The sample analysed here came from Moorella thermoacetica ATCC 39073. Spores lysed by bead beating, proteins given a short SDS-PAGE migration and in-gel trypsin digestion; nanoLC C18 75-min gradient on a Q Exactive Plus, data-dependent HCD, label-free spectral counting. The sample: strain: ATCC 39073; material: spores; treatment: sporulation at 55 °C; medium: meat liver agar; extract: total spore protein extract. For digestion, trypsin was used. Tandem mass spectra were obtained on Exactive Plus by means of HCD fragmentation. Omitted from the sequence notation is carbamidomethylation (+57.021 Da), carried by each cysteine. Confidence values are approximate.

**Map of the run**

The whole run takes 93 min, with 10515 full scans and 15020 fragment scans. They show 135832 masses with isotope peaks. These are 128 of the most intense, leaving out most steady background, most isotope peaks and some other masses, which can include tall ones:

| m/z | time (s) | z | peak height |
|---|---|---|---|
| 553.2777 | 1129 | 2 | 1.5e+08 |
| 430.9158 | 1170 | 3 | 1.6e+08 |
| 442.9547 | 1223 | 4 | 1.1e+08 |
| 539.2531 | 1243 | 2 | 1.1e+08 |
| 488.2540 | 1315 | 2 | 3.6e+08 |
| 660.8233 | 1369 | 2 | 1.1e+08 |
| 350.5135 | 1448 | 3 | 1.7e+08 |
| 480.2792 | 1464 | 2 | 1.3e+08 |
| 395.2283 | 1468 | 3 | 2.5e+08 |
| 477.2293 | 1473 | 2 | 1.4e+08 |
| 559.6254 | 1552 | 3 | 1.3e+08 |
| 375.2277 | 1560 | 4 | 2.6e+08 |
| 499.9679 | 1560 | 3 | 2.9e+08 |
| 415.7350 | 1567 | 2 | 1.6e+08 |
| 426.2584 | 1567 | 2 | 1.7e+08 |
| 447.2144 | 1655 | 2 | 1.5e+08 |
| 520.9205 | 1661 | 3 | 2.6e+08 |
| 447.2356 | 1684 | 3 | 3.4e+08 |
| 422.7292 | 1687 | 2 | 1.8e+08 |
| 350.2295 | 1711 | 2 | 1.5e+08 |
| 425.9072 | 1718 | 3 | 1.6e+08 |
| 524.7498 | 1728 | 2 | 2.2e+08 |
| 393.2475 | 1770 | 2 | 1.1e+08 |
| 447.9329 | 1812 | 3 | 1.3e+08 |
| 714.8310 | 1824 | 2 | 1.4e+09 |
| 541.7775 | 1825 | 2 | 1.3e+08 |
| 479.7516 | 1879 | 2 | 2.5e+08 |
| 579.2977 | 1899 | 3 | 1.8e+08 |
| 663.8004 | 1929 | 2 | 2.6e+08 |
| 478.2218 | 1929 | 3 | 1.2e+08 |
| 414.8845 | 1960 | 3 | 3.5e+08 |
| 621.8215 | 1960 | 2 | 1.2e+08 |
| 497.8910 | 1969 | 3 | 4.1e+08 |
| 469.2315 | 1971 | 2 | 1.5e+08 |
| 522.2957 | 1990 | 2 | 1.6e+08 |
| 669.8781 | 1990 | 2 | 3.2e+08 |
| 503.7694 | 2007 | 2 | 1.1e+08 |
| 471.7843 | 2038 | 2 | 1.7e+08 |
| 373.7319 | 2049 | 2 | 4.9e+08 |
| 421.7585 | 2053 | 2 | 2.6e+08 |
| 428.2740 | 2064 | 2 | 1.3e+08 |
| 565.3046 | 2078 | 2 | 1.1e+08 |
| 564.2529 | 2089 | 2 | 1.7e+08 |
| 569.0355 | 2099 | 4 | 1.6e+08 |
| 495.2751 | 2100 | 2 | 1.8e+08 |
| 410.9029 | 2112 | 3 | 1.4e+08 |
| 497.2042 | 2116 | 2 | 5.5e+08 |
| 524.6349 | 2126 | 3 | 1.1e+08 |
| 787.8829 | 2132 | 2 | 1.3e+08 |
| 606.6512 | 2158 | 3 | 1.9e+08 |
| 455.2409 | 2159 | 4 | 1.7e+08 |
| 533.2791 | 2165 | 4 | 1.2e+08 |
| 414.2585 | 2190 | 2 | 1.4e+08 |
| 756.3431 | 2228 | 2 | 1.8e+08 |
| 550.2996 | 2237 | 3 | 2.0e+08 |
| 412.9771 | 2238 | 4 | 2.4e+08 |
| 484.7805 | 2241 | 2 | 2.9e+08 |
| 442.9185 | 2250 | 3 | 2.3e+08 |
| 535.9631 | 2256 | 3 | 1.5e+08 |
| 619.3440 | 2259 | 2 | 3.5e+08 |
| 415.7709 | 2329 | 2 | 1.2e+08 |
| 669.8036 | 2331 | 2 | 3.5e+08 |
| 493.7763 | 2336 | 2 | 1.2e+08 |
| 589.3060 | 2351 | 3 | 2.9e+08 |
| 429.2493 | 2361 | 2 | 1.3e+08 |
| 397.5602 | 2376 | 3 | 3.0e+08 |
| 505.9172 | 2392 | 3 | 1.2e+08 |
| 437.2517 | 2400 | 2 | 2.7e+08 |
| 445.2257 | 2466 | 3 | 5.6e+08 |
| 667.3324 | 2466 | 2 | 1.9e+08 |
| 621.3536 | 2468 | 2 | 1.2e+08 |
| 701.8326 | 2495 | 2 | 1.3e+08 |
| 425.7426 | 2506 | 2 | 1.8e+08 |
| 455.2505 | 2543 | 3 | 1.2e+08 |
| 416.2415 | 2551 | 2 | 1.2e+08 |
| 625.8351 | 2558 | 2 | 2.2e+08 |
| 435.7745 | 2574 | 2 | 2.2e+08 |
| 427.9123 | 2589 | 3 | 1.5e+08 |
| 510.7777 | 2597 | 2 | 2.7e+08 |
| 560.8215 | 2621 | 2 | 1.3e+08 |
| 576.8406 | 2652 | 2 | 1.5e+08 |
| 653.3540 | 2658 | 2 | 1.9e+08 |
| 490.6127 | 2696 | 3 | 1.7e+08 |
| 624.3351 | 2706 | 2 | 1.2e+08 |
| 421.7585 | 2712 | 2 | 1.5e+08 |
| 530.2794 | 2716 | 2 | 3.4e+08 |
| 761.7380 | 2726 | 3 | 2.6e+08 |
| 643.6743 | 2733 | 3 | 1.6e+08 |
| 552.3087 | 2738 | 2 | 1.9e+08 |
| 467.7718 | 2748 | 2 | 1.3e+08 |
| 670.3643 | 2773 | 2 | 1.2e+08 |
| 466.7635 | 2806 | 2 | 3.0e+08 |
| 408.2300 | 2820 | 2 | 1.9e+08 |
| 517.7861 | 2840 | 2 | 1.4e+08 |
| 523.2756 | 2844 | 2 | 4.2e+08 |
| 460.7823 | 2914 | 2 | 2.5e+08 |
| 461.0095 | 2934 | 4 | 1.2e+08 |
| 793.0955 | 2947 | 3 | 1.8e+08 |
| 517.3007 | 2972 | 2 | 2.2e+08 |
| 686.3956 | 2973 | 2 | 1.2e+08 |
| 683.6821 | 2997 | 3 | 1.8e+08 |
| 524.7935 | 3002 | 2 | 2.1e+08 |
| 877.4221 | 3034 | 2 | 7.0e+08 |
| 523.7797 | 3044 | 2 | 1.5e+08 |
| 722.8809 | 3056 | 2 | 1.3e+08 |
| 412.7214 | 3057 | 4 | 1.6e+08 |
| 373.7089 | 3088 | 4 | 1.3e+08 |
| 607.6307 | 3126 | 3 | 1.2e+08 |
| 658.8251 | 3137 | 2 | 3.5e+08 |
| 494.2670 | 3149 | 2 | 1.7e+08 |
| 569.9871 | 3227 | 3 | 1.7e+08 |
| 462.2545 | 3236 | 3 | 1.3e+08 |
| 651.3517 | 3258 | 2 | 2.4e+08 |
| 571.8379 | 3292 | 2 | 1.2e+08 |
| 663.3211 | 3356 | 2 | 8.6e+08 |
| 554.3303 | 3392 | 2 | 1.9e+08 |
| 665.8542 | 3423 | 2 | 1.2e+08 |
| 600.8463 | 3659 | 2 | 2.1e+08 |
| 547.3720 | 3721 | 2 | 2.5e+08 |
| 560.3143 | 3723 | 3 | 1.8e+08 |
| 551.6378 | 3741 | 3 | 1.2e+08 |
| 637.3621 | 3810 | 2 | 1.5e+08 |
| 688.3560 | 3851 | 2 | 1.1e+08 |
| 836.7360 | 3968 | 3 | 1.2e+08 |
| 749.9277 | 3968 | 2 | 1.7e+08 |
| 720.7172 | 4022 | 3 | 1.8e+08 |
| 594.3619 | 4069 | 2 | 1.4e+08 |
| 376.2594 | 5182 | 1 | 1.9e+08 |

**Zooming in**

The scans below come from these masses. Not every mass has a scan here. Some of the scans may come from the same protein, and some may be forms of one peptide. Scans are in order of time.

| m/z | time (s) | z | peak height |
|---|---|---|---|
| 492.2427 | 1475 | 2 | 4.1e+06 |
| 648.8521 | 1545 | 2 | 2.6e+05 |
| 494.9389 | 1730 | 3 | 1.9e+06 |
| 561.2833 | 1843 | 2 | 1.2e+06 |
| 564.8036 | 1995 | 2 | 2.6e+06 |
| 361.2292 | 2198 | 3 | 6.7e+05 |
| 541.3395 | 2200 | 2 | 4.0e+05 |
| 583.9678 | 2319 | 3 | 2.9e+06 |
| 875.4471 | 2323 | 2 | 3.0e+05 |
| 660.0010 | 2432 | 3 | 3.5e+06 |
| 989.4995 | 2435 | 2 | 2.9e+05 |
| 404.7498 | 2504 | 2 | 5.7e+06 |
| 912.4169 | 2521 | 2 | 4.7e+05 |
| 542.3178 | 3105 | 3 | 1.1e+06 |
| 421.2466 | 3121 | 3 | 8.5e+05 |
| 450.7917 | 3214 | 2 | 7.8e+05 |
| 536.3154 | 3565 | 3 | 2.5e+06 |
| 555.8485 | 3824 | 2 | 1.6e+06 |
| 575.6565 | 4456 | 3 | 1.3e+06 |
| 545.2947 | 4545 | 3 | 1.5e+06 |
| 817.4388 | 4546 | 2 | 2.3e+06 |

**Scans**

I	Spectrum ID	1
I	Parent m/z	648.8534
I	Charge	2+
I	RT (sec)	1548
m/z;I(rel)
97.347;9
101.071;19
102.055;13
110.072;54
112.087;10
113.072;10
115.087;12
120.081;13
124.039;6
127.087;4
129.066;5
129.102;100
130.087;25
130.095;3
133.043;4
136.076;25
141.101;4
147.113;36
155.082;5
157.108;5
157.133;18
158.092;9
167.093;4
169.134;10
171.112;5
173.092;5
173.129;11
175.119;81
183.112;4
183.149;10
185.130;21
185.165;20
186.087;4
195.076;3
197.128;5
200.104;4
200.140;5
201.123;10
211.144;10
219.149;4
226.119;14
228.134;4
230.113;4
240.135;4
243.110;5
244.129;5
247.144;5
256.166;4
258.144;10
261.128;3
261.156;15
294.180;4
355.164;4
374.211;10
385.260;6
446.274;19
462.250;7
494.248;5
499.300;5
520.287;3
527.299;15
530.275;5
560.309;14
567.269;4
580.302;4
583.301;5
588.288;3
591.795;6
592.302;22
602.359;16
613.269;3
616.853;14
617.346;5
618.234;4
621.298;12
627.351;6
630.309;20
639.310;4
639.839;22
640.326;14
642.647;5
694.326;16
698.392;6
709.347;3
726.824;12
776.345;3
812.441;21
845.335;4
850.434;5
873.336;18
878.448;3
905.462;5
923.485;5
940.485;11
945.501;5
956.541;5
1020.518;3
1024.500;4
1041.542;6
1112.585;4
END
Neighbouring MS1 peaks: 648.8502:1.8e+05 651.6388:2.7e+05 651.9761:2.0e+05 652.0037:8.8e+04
Call: no reliable match

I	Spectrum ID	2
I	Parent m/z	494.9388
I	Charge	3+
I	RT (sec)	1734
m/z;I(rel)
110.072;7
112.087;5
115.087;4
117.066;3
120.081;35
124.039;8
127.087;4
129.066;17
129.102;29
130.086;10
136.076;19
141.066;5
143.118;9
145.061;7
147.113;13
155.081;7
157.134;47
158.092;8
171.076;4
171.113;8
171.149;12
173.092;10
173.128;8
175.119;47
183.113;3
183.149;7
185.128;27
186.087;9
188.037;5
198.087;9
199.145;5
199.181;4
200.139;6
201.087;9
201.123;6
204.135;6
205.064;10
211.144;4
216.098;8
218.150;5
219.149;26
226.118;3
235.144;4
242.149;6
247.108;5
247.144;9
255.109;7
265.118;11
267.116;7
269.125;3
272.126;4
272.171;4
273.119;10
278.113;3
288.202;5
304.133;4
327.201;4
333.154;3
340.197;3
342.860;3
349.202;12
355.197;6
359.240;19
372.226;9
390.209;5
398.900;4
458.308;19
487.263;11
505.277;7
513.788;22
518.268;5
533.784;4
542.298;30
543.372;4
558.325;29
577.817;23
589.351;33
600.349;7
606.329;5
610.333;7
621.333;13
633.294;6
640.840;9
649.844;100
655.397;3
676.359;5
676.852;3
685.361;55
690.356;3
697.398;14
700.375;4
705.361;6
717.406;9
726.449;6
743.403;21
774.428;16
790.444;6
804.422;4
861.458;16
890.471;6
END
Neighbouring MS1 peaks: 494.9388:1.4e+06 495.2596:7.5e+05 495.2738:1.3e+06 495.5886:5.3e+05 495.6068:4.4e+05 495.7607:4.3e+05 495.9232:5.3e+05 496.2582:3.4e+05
Call: LAGSAGPGEAEVIRR
Match probability: 0.99
Peak assignments: {"y1": 175.12, "y4": 543.37, "y6 2+": 372.23, "y9 2+": 513.79, "y10 2+": 542.30, "y11 2+": 577.82, "y12 2+": 621.33, "y13 2+": 649.84, "y14 2+": 685.36, "b2": 185.13, "b3": 242.15, "y1-NH3": 158.09, "y9-NH3 2+": 505.28, "y10-NH3 2+": 533.78, "y13-H2O 2+": 640.84, "y14-H2O 2+": 676.36, "y14-NH3 2+": 676.85, "a2": 157.13, "AGS-H2O internal": 198.09, "AGS internal": 216.10, "AGP internal": 226.12, "GSAG internal": 273.12, "immonium R-NH3": 112.09}

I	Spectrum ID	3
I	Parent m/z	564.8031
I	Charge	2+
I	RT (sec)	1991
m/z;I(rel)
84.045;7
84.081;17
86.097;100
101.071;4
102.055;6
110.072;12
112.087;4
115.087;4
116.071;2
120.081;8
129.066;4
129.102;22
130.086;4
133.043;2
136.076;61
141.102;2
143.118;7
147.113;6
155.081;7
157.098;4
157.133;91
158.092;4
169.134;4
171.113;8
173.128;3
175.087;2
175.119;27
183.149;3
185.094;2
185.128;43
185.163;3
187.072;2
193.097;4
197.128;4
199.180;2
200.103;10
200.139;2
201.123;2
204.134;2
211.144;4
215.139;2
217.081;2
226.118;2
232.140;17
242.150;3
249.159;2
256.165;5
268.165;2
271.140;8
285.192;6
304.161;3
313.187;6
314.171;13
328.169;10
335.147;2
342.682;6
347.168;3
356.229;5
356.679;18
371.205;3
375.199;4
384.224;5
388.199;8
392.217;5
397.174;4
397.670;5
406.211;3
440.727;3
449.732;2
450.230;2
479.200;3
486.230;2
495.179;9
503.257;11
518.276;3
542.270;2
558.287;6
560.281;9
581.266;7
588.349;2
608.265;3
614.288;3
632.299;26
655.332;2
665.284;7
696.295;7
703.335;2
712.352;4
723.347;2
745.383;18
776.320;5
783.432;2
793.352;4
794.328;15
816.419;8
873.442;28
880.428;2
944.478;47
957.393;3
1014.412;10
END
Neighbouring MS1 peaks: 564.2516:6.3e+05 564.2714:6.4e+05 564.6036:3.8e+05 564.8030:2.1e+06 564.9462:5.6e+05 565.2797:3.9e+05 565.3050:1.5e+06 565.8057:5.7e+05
Call: AIAGAIEQAER
Match probability: 0.99
Peak assignments: {"y1": 175.12, "y2": 304.16, "y3": 375.20, "y4": 503.26, "y5": 632.30, "y6": 745.38, "y7": 816.42, "y8": 873.44, "y9": 944.48, "b2": 185.13, "b3": 256.17, "b4": 313.19, "b5": 384.22, "y1-NH3": 158.09, "y4-NH3": 486.23, "y5-H2O": 614.29, "a2": 157.13, "a4": 285.19, "a5": 356.23, "AG internal": 129.07, "QA internal": 200.10, "IAG internal": 242.15, "AIE internal": 314.17, "immonium E-H2O": 84.05, "immonium L/I": 86.10, "immonium Q": 101.07, "immonium E": 102.06, "immonium R-NH3": 112.09}

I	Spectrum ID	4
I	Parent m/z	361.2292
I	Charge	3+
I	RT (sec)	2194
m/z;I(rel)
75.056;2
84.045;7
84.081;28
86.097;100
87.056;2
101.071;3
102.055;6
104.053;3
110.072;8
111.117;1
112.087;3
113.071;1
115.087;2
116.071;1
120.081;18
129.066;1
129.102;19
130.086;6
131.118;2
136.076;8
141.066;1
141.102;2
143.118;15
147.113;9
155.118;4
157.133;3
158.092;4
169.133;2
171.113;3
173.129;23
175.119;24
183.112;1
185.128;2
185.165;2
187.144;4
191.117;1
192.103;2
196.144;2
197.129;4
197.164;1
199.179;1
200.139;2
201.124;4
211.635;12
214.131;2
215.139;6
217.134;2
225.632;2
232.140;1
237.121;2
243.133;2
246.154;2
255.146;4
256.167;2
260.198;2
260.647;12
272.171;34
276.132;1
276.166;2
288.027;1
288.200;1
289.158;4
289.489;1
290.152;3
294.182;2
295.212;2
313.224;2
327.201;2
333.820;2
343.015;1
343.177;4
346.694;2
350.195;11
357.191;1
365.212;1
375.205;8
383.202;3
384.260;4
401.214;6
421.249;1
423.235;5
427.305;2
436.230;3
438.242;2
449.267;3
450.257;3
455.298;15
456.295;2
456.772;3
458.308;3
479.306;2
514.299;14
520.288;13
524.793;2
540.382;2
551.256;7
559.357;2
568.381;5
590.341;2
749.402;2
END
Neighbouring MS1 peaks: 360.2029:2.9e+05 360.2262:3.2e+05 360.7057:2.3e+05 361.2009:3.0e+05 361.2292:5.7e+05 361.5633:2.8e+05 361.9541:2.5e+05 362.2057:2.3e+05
Call: KALAAIIEPR
Match probability: 0.99
Peak assignments: {"y1": 175.12, "y2": 272.17, "y3": 401.21, "y4": 514.30, "b2": 200.14, "b3": 313.22, "b4": 384.26, "b5": 455.30, "b6": 568.38, "y1-NH3": 158.09, "y2-NH3": 255.15, "y3-H2O": 383.20, "y3-H2O 2+": 192.10, "b2-NH3": 183.11, "b3-H2O": 295.21, "a5": 427.31, "ALA internal": 256.17, "ALAA internal": 327.20, "immonium E-H2O": 84.05, "immonium K-NH3": 84.08, "immonium L/I": 86.10, "immonium E": 102.06, "immonium R-NH3": 112.09}

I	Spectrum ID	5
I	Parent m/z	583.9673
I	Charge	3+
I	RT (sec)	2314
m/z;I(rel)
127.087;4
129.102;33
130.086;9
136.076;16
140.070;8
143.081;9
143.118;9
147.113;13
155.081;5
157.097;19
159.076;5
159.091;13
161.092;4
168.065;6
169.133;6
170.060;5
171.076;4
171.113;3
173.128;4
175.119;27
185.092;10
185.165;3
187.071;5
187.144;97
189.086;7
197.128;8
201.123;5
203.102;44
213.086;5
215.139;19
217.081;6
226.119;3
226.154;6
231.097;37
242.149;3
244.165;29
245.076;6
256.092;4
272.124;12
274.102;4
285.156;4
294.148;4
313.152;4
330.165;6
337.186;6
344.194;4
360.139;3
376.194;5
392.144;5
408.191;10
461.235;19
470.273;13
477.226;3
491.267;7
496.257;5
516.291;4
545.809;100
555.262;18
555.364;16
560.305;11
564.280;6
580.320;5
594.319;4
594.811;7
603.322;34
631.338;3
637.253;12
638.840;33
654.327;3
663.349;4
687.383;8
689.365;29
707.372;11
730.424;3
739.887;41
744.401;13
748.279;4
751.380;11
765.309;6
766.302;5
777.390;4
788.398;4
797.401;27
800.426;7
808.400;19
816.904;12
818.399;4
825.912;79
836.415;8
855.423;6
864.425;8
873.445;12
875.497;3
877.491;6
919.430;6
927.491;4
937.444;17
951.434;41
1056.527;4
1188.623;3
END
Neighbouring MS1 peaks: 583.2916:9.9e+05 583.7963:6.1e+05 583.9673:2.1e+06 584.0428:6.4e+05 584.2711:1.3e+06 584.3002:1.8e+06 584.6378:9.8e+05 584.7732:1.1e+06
Call: VGDTTADGRFTINQVR
Match probability: 0.99
Peak assignments: {"y1": 175.12, "y4": 516.29, "y6": 730.42, "y7": 877.49, "y9 2+": 545.81, "y10 2+": 603.32, "y11 2+": 638.84, "y12 2+": 689.37, "y13 2+": 739.89, "y14 2+": 797.40, "y15 2+": 825.91, "b2": 157.10, "b3": 272.12, "b15 2+": 788.40, "y10-H2O 2+": 594.32, "y10-NH3 2+": 594.81, "y15-H2O 2+": 816.90, "a2": 129.10, "GDT-H2O internal": 256.09, "GDT internal": 274.10}
Probable co-eluting peptide: TSLSNVEM[Oxidation]LR, 2+, precursor 583.30. Ions: b2 189.09, y4 564.28, y5 663.35, y6 777.39, y7 864.43

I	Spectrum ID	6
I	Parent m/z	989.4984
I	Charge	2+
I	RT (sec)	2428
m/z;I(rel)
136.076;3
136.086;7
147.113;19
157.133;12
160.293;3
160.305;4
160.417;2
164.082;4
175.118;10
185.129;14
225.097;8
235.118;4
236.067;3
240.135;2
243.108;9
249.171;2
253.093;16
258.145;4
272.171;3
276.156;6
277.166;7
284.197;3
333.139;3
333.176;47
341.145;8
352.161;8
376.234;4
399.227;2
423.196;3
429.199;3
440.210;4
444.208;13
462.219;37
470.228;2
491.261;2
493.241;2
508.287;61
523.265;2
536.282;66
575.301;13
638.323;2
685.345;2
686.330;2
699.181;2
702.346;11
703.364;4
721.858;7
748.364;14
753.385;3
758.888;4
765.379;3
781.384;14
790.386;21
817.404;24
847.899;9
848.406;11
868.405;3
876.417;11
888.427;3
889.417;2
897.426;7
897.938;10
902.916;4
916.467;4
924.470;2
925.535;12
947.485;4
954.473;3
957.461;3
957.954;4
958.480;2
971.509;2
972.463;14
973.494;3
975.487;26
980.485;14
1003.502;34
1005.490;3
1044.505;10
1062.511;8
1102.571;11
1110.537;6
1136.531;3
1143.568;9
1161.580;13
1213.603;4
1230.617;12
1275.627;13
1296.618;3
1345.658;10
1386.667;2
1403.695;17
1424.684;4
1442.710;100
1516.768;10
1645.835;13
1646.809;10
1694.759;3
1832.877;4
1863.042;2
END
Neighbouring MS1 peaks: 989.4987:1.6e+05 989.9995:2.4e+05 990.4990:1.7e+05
Call: ALVDHPDQVSVNQIEGEK
Match probability: 0.99
Peak assignments: {"y1": 147.11, "y2": 276.16, "y3": 333.18, "y4": 462.22, "y5": 575.30, "y6": 703.36, "y7": 817.40, "y8": 916.47, "y9": 1003.50, "y10": 1102.57, "y11": 1230.62, "y12": 1345.66, "y13": 1442.71, "y13 2+": 721.86, "y14 2+": 790.39, "y15 2+": 847.90, "y16 2+": 897.43, "b2": 185.13, "b3": 284.20, "b4": 399.23, "b5": 536.28, "b7": 748.36, "b8": 876.42, "b9": 975.49, "b10": 1062.51, "b11": 1161.58, "b12": 1275.63, "b12 2+": 638.32, "b13": 1403.70, "b13 2+": 702.35, "b14": 1516.77, "b14 2+": 758.89, "b15": 1645.84, "y2-H2O": 258.15, "y4-H2O": 444.21, "y6-H2O": 685.35, "y6-NH3": 686.33, "y9-H2O 2+": 493.24, "y11-NH3": 1213.60, "y13-H2O": 1424.68, "y14-H2O 2+": 781.38, "y16-H2O 2+": 888.43, "b9-H2O": 957.46, "b10-H2O": 1044.51, "b11-H2O": 1143.57, "b13-NH3": 1386.67, "a2": 157.13, "a5": 508.29, "prec-H2O 2+": 980.49, "DH-CO internal": 225.10, "HP internal": 235.12, "NQ internal": 243.11, "DH internal": 253.09, "PDQ internal": 341.15, "VDH internal": 352.16, "IEGE internal": 429.20, "PDQV internal": 440.21, "y15 2+ 13C": 848.41}

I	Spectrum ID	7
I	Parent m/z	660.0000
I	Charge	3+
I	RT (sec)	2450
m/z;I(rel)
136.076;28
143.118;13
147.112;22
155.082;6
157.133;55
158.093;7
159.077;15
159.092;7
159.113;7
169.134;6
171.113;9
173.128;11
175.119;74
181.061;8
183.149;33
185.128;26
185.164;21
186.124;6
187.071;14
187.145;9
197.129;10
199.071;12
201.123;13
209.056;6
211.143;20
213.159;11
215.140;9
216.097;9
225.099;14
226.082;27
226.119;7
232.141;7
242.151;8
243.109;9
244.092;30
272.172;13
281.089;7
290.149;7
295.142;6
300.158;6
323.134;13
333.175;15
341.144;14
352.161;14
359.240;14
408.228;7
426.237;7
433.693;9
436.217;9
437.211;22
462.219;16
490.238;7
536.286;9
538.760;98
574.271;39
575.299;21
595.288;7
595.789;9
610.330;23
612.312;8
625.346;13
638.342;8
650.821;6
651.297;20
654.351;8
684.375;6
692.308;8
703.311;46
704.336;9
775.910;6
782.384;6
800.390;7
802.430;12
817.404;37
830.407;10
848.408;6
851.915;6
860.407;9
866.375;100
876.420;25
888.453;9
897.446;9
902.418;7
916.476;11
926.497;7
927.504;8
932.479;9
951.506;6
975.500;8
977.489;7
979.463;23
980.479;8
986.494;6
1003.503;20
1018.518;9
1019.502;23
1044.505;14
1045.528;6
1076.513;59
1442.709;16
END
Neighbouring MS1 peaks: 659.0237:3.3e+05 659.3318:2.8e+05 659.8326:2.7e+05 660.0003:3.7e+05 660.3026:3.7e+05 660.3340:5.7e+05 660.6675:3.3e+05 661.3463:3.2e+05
Same neutral mass as scan 6, at another charge and at about the same time. The peaks in common include that scan's y3, y4, y5, y7, y8, y9, y13 and y16 2+.
Call: ALVDHPDQVSVNQIEGEK
Match probability: 0.99
Peak assignments: {"y1": 147.11, "y3": 333.18, "y4": 462.22, "y5": 575.30, "y7": 817.40, "y8": 916.48, "y9": 1003.50, "y13": 1442.71, "y16 2+": 897.45, "b2": 185.13, "b5": 536.29, "b8": 876.42, "b9": 975.50, "b16 2+": 851.92, "y7-NH3": 800.39, "b10-H2O": 1044.51, "a2": 157.13, "IEG internal": 300.16, "PDQ internal": 341.14, "VDH internal": 352.16}

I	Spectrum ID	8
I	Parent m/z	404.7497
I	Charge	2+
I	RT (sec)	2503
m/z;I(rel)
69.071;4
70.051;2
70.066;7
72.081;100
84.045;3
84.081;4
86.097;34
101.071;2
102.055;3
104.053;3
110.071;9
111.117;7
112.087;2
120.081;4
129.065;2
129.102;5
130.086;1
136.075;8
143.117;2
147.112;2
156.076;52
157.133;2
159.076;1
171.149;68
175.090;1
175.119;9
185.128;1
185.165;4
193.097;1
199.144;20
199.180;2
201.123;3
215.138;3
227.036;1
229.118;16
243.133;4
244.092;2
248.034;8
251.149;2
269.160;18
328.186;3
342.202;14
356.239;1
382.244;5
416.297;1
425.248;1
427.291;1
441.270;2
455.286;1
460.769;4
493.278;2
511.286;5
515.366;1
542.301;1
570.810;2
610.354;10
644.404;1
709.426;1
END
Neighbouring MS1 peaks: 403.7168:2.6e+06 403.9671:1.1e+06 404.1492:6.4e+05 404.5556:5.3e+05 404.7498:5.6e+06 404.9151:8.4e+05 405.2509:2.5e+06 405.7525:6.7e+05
Call: VVVEIIH
Match probability: 0.99
Peak assignments: {"y1": 156.08, "y2": 269.16, "y3": 382.24, "y4": 511.29, "y5": 610.35, "y6": 709.43, "b2": 199.14, "y2-H2O": 251.15, "y4-H2O": 493.28, "a2": 171.15, "VE-CO internal": 201.12, "EI-CO internal": 215.14, "VE internal": 229.12, "EI internal": 243.13, "VVE internal": 328.19, "VVEI internal": 441.27, "VEII internal": 455.29, "immonium V": 72.08, "immonium E-H2O": 84.05, "immonium L/I": 86.10, "immonium E": 102.06, "immonium H": 110.07}
Probable co-eluting peptide: VLENIEVLKR, 3+, precursor 404.91. Ions: y1 175.12, b3 342.20, y3 416.30, y4 515.37, y5 644.40

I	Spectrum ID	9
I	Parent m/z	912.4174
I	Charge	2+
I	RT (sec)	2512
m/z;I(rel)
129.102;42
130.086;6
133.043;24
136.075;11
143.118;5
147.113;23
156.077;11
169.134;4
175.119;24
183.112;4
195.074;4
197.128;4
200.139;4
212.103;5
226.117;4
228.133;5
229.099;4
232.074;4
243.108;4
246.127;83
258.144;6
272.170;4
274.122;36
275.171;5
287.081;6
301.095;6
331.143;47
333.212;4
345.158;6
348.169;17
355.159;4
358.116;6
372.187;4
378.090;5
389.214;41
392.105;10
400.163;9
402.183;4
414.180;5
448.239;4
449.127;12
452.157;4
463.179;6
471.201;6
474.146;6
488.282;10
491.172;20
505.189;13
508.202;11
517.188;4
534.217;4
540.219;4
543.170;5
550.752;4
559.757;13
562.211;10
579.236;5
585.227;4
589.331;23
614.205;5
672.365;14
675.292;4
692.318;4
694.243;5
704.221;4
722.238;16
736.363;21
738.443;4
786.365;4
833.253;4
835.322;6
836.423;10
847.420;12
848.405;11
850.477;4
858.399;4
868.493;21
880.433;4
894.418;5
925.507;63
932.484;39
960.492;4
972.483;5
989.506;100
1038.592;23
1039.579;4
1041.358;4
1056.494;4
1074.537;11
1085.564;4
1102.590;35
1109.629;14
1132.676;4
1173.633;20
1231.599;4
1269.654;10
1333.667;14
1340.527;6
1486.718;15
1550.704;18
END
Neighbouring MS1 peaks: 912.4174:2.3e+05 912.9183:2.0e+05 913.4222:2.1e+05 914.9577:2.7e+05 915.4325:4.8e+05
Call: CLGCCALGPVM[Oxidation]TVNQK
Match probability: 0.99
Peak assignments: {"y1": 147.11, "y2": 275.17, "y3": 389.21, "y4": 488.28, "y5": 589.33, "y6": 736.36, "y8": 932.48, "y9": 989.51, "y10": 1102.59, "y11": 1173.63, "y12": 1333.67, "y14": 1550.70, "b2": 274.12, "b3": 331.14, "b4": 491.17, "b6": 722.24, "b7": 835.32, "y1-H2O": 129.10, "y1-NH3": 130.09, "y2-NH3": 258.14, "y3-NH3": 372.19, "y6-CH4SO": 672.37, "y8-CH4SO": 868.49, "y9-CH4SO": 925.51, "y9-NH3": 972.48, "y10-CH4SO": 1038.59, "y10-NH3": 1085.56, "y11-CH4SO": 1109.63, "y12-CH4SO": 1269.65, "y14-CH4SO": 1486.72, "b6-H2O": 704.22, "a1": 133.04, "a2": 246.13, "a4": 463.18, "a6": 694.24, "PV-CO internal": 169.13, "PV internal": 197.13, "CA internal": 232.07, "NQ internal": 243.11, "CAL internal": 345.16, "GCC internal": 378.09, "CCA internal": 392.11, "CALG internal": 402.18, "GCCA internal": 449.13, "CCAL internal": 505.19}

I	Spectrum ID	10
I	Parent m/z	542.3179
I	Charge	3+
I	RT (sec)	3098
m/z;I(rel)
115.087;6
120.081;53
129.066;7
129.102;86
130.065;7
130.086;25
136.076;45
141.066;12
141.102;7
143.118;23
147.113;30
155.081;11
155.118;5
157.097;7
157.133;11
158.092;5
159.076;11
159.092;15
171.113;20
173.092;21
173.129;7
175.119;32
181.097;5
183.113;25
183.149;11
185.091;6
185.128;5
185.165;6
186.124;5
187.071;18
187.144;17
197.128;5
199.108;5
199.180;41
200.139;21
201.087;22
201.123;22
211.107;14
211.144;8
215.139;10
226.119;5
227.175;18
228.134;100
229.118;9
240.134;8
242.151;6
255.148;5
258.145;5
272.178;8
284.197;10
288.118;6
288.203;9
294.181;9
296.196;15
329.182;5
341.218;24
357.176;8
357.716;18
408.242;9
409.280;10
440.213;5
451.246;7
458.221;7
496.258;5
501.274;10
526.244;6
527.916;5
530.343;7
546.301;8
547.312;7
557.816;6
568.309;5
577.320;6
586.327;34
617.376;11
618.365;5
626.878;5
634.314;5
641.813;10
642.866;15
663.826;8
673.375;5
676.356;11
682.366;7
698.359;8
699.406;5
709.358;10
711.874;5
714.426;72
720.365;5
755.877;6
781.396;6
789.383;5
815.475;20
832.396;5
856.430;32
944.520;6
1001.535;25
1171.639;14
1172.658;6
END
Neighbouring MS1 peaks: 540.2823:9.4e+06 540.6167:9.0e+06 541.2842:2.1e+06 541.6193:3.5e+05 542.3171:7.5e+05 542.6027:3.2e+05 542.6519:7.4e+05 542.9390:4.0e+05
Call: LNIIGLGETPSGGLRK
Match probability: 0.99
Peak assignments: {"y1": 147.11, "y5": 530.34, "y6": 617.38, "y7": 714.43, "y7 2+": 357.72, "y8": 815.48, "y8 2+": 408.24, "y9": 944.52, "y10": 1001.54, "y10 2+": 501.27, "y11 2+": 557.82, "y12": 1171.64, "y12 2+": 586.33, "y13 2+": 642.87, "y14 2+": 699.41, "b2": 228.13, "b3": 341.22, "y1-H2O": 129.10, "y1-NH3": 130.09, "y12-H2O 2+": 577.32, "b2-NH3": 211.11, "a2": 200.14, "IIG internal": 284.20, "GET internal": 288.12, "GLGE internal": 357.18}

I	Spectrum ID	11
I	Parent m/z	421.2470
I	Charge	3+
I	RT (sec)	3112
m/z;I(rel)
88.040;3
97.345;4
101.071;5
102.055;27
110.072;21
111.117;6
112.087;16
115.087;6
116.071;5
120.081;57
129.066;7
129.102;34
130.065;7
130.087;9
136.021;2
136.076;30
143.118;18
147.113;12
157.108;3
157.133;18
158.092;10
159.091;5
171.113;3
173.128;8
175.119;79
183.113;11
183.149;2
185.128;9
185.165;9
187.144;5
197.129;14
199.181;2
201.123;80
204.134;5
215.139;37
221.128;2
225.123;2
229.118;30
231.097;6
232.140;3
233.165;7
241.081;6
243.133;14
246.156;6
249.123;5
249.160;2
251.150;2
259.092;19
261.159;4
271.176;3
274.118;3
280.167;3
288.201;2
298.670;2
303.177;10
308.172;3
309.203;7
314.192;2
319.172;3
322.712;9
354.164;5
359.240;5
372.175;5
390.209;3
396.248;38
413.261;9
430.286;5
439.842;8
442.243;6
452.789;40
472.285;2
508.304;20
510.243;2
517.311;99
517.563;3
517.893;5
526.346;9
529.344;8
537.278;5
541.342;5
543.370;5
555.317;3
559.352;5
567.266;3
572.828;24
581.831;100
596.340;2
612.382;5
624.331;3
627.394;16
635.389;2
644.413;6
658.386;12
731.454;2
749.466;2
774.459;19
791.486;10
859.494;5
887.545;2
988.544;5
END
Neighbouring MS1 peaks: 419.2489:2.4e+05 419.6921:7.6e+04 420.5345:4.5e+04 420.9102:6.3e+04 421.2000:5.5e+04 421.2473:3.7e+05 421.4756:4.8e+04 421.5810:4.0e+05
Call: VEEIFTLVRR
Match probability: 0.99
Peak assignments: {"y1": 175.12, "y3": 430.29, "y4": 543.37, "y5": 644.41, "y5 2+": 322.71, "y6": 791.49, "y6 2+": 396.25, "y7 2+": 452.79, "y8 2+": 517.31, "y9 2+": 581.83, "b2": 229.12, "y1-H2O": 157.11, "y1-NH3": 158.09, "y2-NH3": 314.19, "y3-NH3": 413.26, "y4-NH3": 526.35, "y5-NH3": 627.39, "y6-NH3": 774.46, "y7-NH3": 887.55, "y8-H2O 2+": 508.30, "y9-H2O 2+": 572.83, "a2": 201.12, "TL-CO internal": 187.14, "TL-H2O internal": 197.13, "TL internal": 215.14, "FT-CO internal": 221.13, "EI-H2O internal": 225.12, "EE-CO internal": 231.10, "IF-CO internal": 233.17, "EE-H2O internal": 241.08, "EI internal": 243.13, "FT internal": 249.12, "EE internal": 259.09, "IF internal": 261.16, "EEI-H2O internal": 354.16, "EEI internal": 372.18, "immonium E": 102.06, "immonium R-NH3": 112.09, "immonium F": 120.08}

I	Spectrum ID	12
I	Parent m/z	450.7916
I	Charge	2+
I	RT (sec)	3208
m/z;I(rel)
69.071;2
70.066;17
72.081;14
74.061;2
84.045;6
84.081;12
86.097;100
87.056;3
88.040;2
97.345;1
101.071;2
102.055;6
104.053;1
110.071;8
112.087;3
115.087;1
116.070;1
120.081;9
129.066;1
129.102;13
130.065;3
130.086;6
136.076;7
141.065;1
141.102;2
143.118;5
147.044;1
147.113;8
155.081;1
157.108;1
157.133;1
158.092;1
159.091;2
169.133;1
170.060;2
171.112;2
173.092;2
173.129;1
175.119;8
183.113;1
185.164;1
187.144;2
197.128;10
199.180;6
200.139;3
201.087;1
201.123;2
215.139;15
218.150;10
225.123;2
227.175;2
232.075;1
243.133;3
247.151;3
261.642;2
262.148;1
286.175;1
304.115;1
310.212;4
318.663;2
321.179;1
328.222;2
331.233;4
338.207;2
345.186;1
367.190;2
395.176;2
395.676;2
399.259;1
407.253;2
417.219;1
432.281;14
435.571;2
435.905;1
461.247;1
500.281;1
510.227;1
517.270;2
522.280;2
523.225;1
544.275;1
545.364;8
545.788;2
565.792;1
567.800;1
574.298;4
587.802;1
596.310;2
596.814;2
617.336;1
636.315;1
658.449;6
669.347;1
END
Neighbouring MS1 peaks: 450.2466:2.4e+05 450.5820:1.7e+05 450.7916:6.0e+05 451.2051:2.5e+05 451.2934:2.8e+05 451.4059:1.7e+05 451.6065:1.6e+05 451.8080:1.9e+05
Call: ELLITLAK
Match probability: 0.99
Peak assignments: {"y1": 147.11, "y2": 218.15, "y3": 331.23, "y4": 432.28, "y5": 545.36, "y6": 658.45, "b2": 243.13, "y1-H2O": 129.10, "y1-NH3": 130.09, "y2-H2O": 200.14, "y2-NH3": 201.12, "b2-H2O": 225.12, "b3-H2O": 338.21, "a1": 102.06, "a2": 215.14, "a3": 328.22, "LL-CO internal": 199.18, "LL internal": 227.18, "TLA internal": 286.18, "ITLA internal": 399.26, "immonium T": 74.06, "immonium E-H2O": 84.05, "immonium K-NH3": 84.08, "immonium L/I": 86.10}

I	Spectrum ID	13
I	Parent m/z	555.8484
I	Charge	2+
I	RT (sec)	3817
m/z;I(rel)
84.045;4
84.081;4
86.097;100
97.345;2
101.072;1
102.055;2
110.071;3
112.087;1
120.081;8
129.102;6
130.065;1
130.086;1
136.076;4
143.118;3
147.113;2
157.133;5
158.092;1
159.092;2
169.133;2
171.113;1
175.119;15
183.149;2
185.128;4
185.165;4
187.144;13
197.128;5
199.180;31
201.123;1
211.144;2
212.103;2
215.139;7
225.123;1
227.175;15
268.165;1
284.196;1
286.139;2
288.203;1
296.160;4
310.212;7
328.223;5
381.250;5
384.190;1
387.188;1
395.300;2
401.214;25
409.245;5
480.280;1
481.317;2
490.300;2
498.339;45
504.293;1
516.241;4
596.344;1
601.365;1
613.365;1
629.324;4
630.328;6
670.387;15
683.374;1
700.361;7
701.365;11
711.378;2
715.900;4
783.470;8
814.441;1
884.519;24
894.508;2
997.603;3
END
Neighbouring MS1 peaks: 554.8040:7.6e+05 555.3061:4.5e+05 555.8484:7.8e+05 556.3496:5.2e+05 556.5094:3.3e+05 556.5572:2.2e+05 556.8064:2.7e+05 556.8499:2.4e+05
Call: ILTLGDPLLR
Match probability: 0.50
Lower-ranked matches: ILTLGDPILR 0.50
These differ only by I and L, which have the same mass.
Peak assignments (top candidate): {"y1": 175.12, "y2": 288.20, "y4": 498.34, "y6": 670.39, "y7": 783.47, "y8": 884.52, "y9": 997.60, "b2": 227.18, "b3": 328.22, "y1-NH3": 158.09, "y4-NH3": 481.32, "y5-NH3": 596.34, "y9-H2O 2+": 490.30, "b3-H2O": 310.21, "a2": 199.18, "LG-CO internal": 143.12, "LG internal": 171.11, "PL-CO internal": 183.15, "LT-CO internal": 187.14, "LT-H2O internal": 197.13, "PL internal": 211.14, "LT internal": 215.14, "LGD internal": 286.14, "TLGD internal": 387.19, "immonium L/I": 86.10, "immonium R-NH3": 112.09}

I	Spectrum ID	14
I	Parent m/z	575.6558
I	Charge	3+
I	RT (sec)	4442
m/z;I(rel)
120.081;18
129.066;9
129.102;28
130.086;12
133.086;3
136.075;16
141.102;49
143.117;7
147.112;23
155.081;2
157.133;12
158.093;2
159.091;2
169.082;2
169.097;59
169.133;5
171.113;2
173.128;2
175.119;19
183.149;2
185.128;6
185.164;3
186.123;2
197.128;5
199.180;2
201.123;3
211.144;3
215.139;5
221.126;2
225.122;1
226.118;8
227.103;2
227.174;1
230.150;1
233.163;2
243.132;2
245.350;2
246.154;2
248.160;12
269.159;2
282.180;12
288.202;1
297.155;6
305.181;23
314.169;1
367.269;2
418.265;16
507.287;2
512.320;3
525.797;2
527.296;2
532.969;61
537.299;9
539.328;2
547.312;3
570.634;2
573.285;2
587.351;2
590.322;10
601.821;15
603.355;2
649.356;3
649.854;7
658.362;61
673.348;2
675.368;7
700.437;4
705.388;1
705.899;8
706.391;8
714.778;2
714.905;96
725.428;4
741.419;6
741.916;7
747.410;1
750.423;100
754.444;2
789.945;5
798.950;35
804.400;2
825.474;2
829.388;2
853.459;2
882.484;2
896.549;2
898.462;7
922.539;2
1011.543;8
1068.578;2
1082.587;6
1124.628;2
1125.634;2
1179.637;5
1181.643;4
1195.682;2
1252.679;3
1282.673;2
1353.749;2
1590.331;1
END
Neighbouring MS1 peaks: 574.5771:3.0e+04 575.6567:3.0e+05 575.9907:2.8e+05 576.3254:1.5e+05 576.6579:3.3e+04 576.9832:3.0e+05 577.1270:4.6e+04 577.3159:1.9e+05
Call: GAPAILERLEQELGTK
Match probability: 0.99
Peak assignments: {"y1": 147.11, "y2": 248.16, "y3": 305.18, "y4": 418.27, "y5": 547.31, "y6": 675.37, "y7": 804.40, "y9 2+": 537.30, "y10 2+": 601.82, "y11 2+": 658.36, "y12 2+": 714.91, "y13 2+": 750.42, "y14 2+": 798.95, "y14 3+": 532.97, "b2": 129.07, "b3": 226.12, "b4": 297.16, "b10 2+": 525.80, "y1-H2O": 129.10, "y1-NH3": 130.09, "y2-H2O": 230.15, "y4-NH3 2+": 201.12, "y11-H2O 2+": 649.36, "y11-NH3 2+": 649.85, "y12-H2O 2+": 705.90, "y12-NH3 2+": 706.39, "y13-H2O 2+": 741.42, "y13-NH3 2+": 741.92, "y14-H2O 2+": 789.95, "a4": 269.16, "AP-CO internal": 141.10, "LG-CO internal": 143.12, "AI-CO internal": 157.13, "AP internal": 169.10, "LG internal": 171.11, "AI internal": 185.13, "IL-CO internal": 199.18, "LE-CO internal": 215.14, "LE-H2O internal": 225.12, "IL internal": 227.17, "LE internal": 243.13, "PAI internal": 282.18, "ILER internal": 512.32, "RLEQ internal": 527.30}

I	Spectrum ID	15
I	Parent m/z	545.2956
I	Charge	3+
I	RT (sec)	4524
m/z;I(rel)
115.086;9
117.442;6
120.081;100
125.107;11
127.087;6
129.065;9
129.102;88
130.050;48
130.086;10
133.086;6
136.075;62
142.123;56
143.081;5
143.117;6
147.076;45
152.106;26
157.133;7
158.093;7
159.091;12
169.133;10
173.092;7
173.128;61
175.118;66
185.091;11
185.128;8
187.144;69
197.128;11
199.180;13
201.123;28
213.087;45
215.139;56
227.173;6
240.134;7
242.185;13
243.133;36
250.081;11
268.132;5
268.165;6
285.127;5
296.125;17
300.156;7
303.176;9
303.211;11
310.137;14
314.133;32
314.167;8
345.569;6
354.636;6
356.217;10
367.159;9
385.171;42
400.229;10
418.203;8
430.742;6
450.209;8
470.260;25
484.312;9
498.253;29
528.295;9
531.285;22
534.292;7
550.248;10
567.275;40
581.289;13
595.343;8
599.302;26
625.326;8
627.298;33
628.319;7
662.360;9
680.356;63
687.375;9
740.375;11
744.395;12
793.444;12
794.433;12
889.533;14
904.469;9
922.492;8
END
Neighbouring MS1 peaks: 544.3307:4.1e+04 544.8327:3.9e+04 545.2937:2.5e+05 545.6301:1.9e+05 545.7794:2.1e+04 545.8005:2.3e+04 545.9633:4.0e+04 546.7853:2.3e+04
Call: LTPDTALEILKEYQ
Match probability: 0.99
Peak assignments: {"y1": 147.08, "y2": 310.14, "y4": 567.28, "y5": 680.36, "y6": 793.44, "y7": 922.49, "b2": 215.14, "b6": 599.30, "b13 2+": 744.40, "y1-H2O": 129.07, "y1-NH3": 130.05, "y4-NH3": 550.25, "y7-H2O": 904.47, "b2-H2O": 197.13, "b6-H2O": 581.29, "a2": 187.14, "TPD-H2O internal": 296.13, "TPD internal": 314.13, "LEI internal": 356.22, "PDTA internal": 385.17, "EILK internal": 484.31, "PDTAL internal": 498.25, "LKEY internal": 534.29, "PDTALE internal": 627.30, "immonium Y": 136.08}

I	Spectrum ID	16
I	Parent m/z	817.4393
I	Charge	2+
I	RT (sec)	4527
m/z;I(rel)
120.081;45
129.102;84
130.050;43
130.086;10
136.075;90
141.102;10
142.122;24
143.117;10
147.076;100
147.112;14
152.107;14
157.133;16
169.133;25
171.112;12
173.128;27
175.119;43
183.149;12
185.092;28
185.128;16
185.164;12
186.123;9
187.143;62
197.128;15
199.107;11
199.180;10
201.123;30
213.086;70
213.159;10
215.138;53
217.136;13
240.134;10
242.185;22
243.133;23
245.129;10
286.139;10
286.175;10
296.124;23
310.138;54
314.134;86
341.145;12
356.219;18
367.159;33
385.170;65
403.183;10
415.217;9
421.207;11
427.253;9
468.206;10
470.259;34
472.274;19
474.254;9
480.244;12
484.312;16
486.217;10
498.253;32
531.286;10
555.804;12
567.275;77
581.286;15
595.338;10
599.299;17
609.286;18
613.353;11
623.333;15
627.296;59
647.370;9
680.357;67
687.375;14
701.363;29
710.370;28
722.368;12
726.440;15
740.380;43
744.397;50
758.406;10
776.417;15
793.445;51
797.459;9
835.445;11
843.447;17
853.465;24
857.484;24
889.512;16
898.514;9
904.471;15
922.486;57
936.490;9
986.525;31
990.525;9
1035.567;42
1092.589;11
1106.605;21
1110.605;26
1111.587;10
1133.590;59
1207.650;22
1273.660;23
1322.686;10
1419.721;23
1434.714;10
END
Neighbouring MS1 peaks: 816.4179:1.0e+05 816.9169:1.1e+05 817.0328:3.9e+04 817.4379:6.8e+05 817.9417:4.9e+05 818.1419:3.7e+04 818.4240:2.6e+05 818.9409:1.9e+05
The same neutral mass as scan 15, in a different charge state and at about the same time. Shared peaks include that scan's b6, b13 2+, y1, y2, y4, y5, y6 and y7.
Call: LTPDTALEILKEYQ
Match probability: 0.99
Peak assignments: {"y1": 147.08, "y2": 310.14, "y4": 567.28, "y5": 680.36, "y6": 793.45, "y7": 922.49, "y8": 1035.57, "y9": 1106.61, "y10": 1207.65, "y11": 1322.69, "y12": 1419.72, "y12 2+": 710.37, "b2": 215.14, "b6": 599.30, "b13 2+": 744.40, "y1-NH3": 130.05, "y6-NH3": 776.42, "y7-H2O": 904.47, "y12-H2O 2+": 701.36, "b2-H2O": 197.13, "b6-H2O": 581.29, "a2": 187.14, "TAL internal": 286.18, "TPD-H2O internal": 296.12, "TPD internal": 314.13, "LEI internal": 356.22, "PDTA internal": 385.17, "TALE internal": 415.22, "KEY internal": 421.21, "ALEI internal": 427.25, "EILK internal": 484.31, "PDTAL internal": 498.25, "PDTALE internal": 627.30, "immonium Y": 136.08}

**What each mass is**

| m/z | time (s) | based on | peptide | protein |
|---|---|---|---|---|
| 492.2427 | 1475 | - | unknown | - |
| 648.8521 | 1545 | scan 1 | unknown | - |
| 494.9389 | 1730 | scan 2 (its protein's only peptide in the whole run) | LAGSAGPGEAEVIRR | Metallophosphoesterase (Q2RL80) (rests on one peptide) |
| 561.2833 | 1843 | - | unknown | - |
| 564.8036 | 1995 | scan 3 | AIAGAIEQAER | ftsA |
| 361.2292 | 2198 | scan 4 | KALAAIIEPR | ftsA |
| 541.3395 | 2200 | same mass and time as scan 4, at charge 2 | KALAAIIEPR | ftsA |
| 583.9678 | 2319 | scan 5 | VGDTTADGRFTINQVR | NADH dehydrogenase subunit E (Q2RHR8) |
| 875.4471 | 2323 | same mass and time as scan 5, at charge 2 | VGDTTADGRFTINQVR | NADH dehydrogenase subunit E (Q2RHR8) |
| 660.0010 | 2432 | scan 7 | ALVDHPDQVSVNQIEGEK | khpA |
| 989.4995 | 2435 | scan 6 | ALVDHPDQVSVNQIEGEK | khpA |
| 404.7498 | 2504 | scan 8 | VVVEIIH | khpA |
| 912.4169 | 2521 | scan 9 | CLGCCALGPVM[Oxidation]TVNQK | NADH dehydrogenase subunit E (Q2RHR8) |
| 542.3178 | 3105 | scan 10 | LNIIGLGETPSGGLRK | ftsA |
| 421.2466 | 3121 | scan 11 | VEEIFTLVRR | ftsA |
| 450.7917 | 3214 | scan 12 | ELLITLAK | khpA |
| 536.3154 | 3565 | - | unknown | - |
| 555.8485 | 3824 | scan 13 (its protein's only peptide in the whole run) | ILTLGDPLLR (I or L uncertain) | def (rests on one peptide) |
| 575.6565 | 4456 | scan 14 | GAPAILERLEQELGTK | NADH dehydrogenase subunit E (Q2RHR8) |
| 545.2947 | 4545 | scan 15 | LTPDTALEILKEYQ | NADH dehydrogenase subunit E (Q2RHR8) |
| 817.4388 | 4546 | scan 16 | LTPDTALEILKEYQ | NADH dehydrogenase subunit E (Q2RHR8) |

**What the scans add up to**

- Scans 3, 4, 10 and 11: 4 peptides of Cell division protein FtsA (ftsA, Q2RK73). These scans cover residues 30-45, 57-67 and 290-309 of its 410 residues.
- Scans 5, 9, 14, 15 and 16: 4 peptides of NADH dehydrogenase subunit E (Moth_1719, Q2RHR8). These scans cover residues 92-139 and 144-157 of its 157 residues.
- Scans 6, 7, 8 and 12: 3 peptides of RNA-binding protein KhpA (khpA, Q2RJV6). These scans cover residues 3-28 and 70-76 of its 76 residues.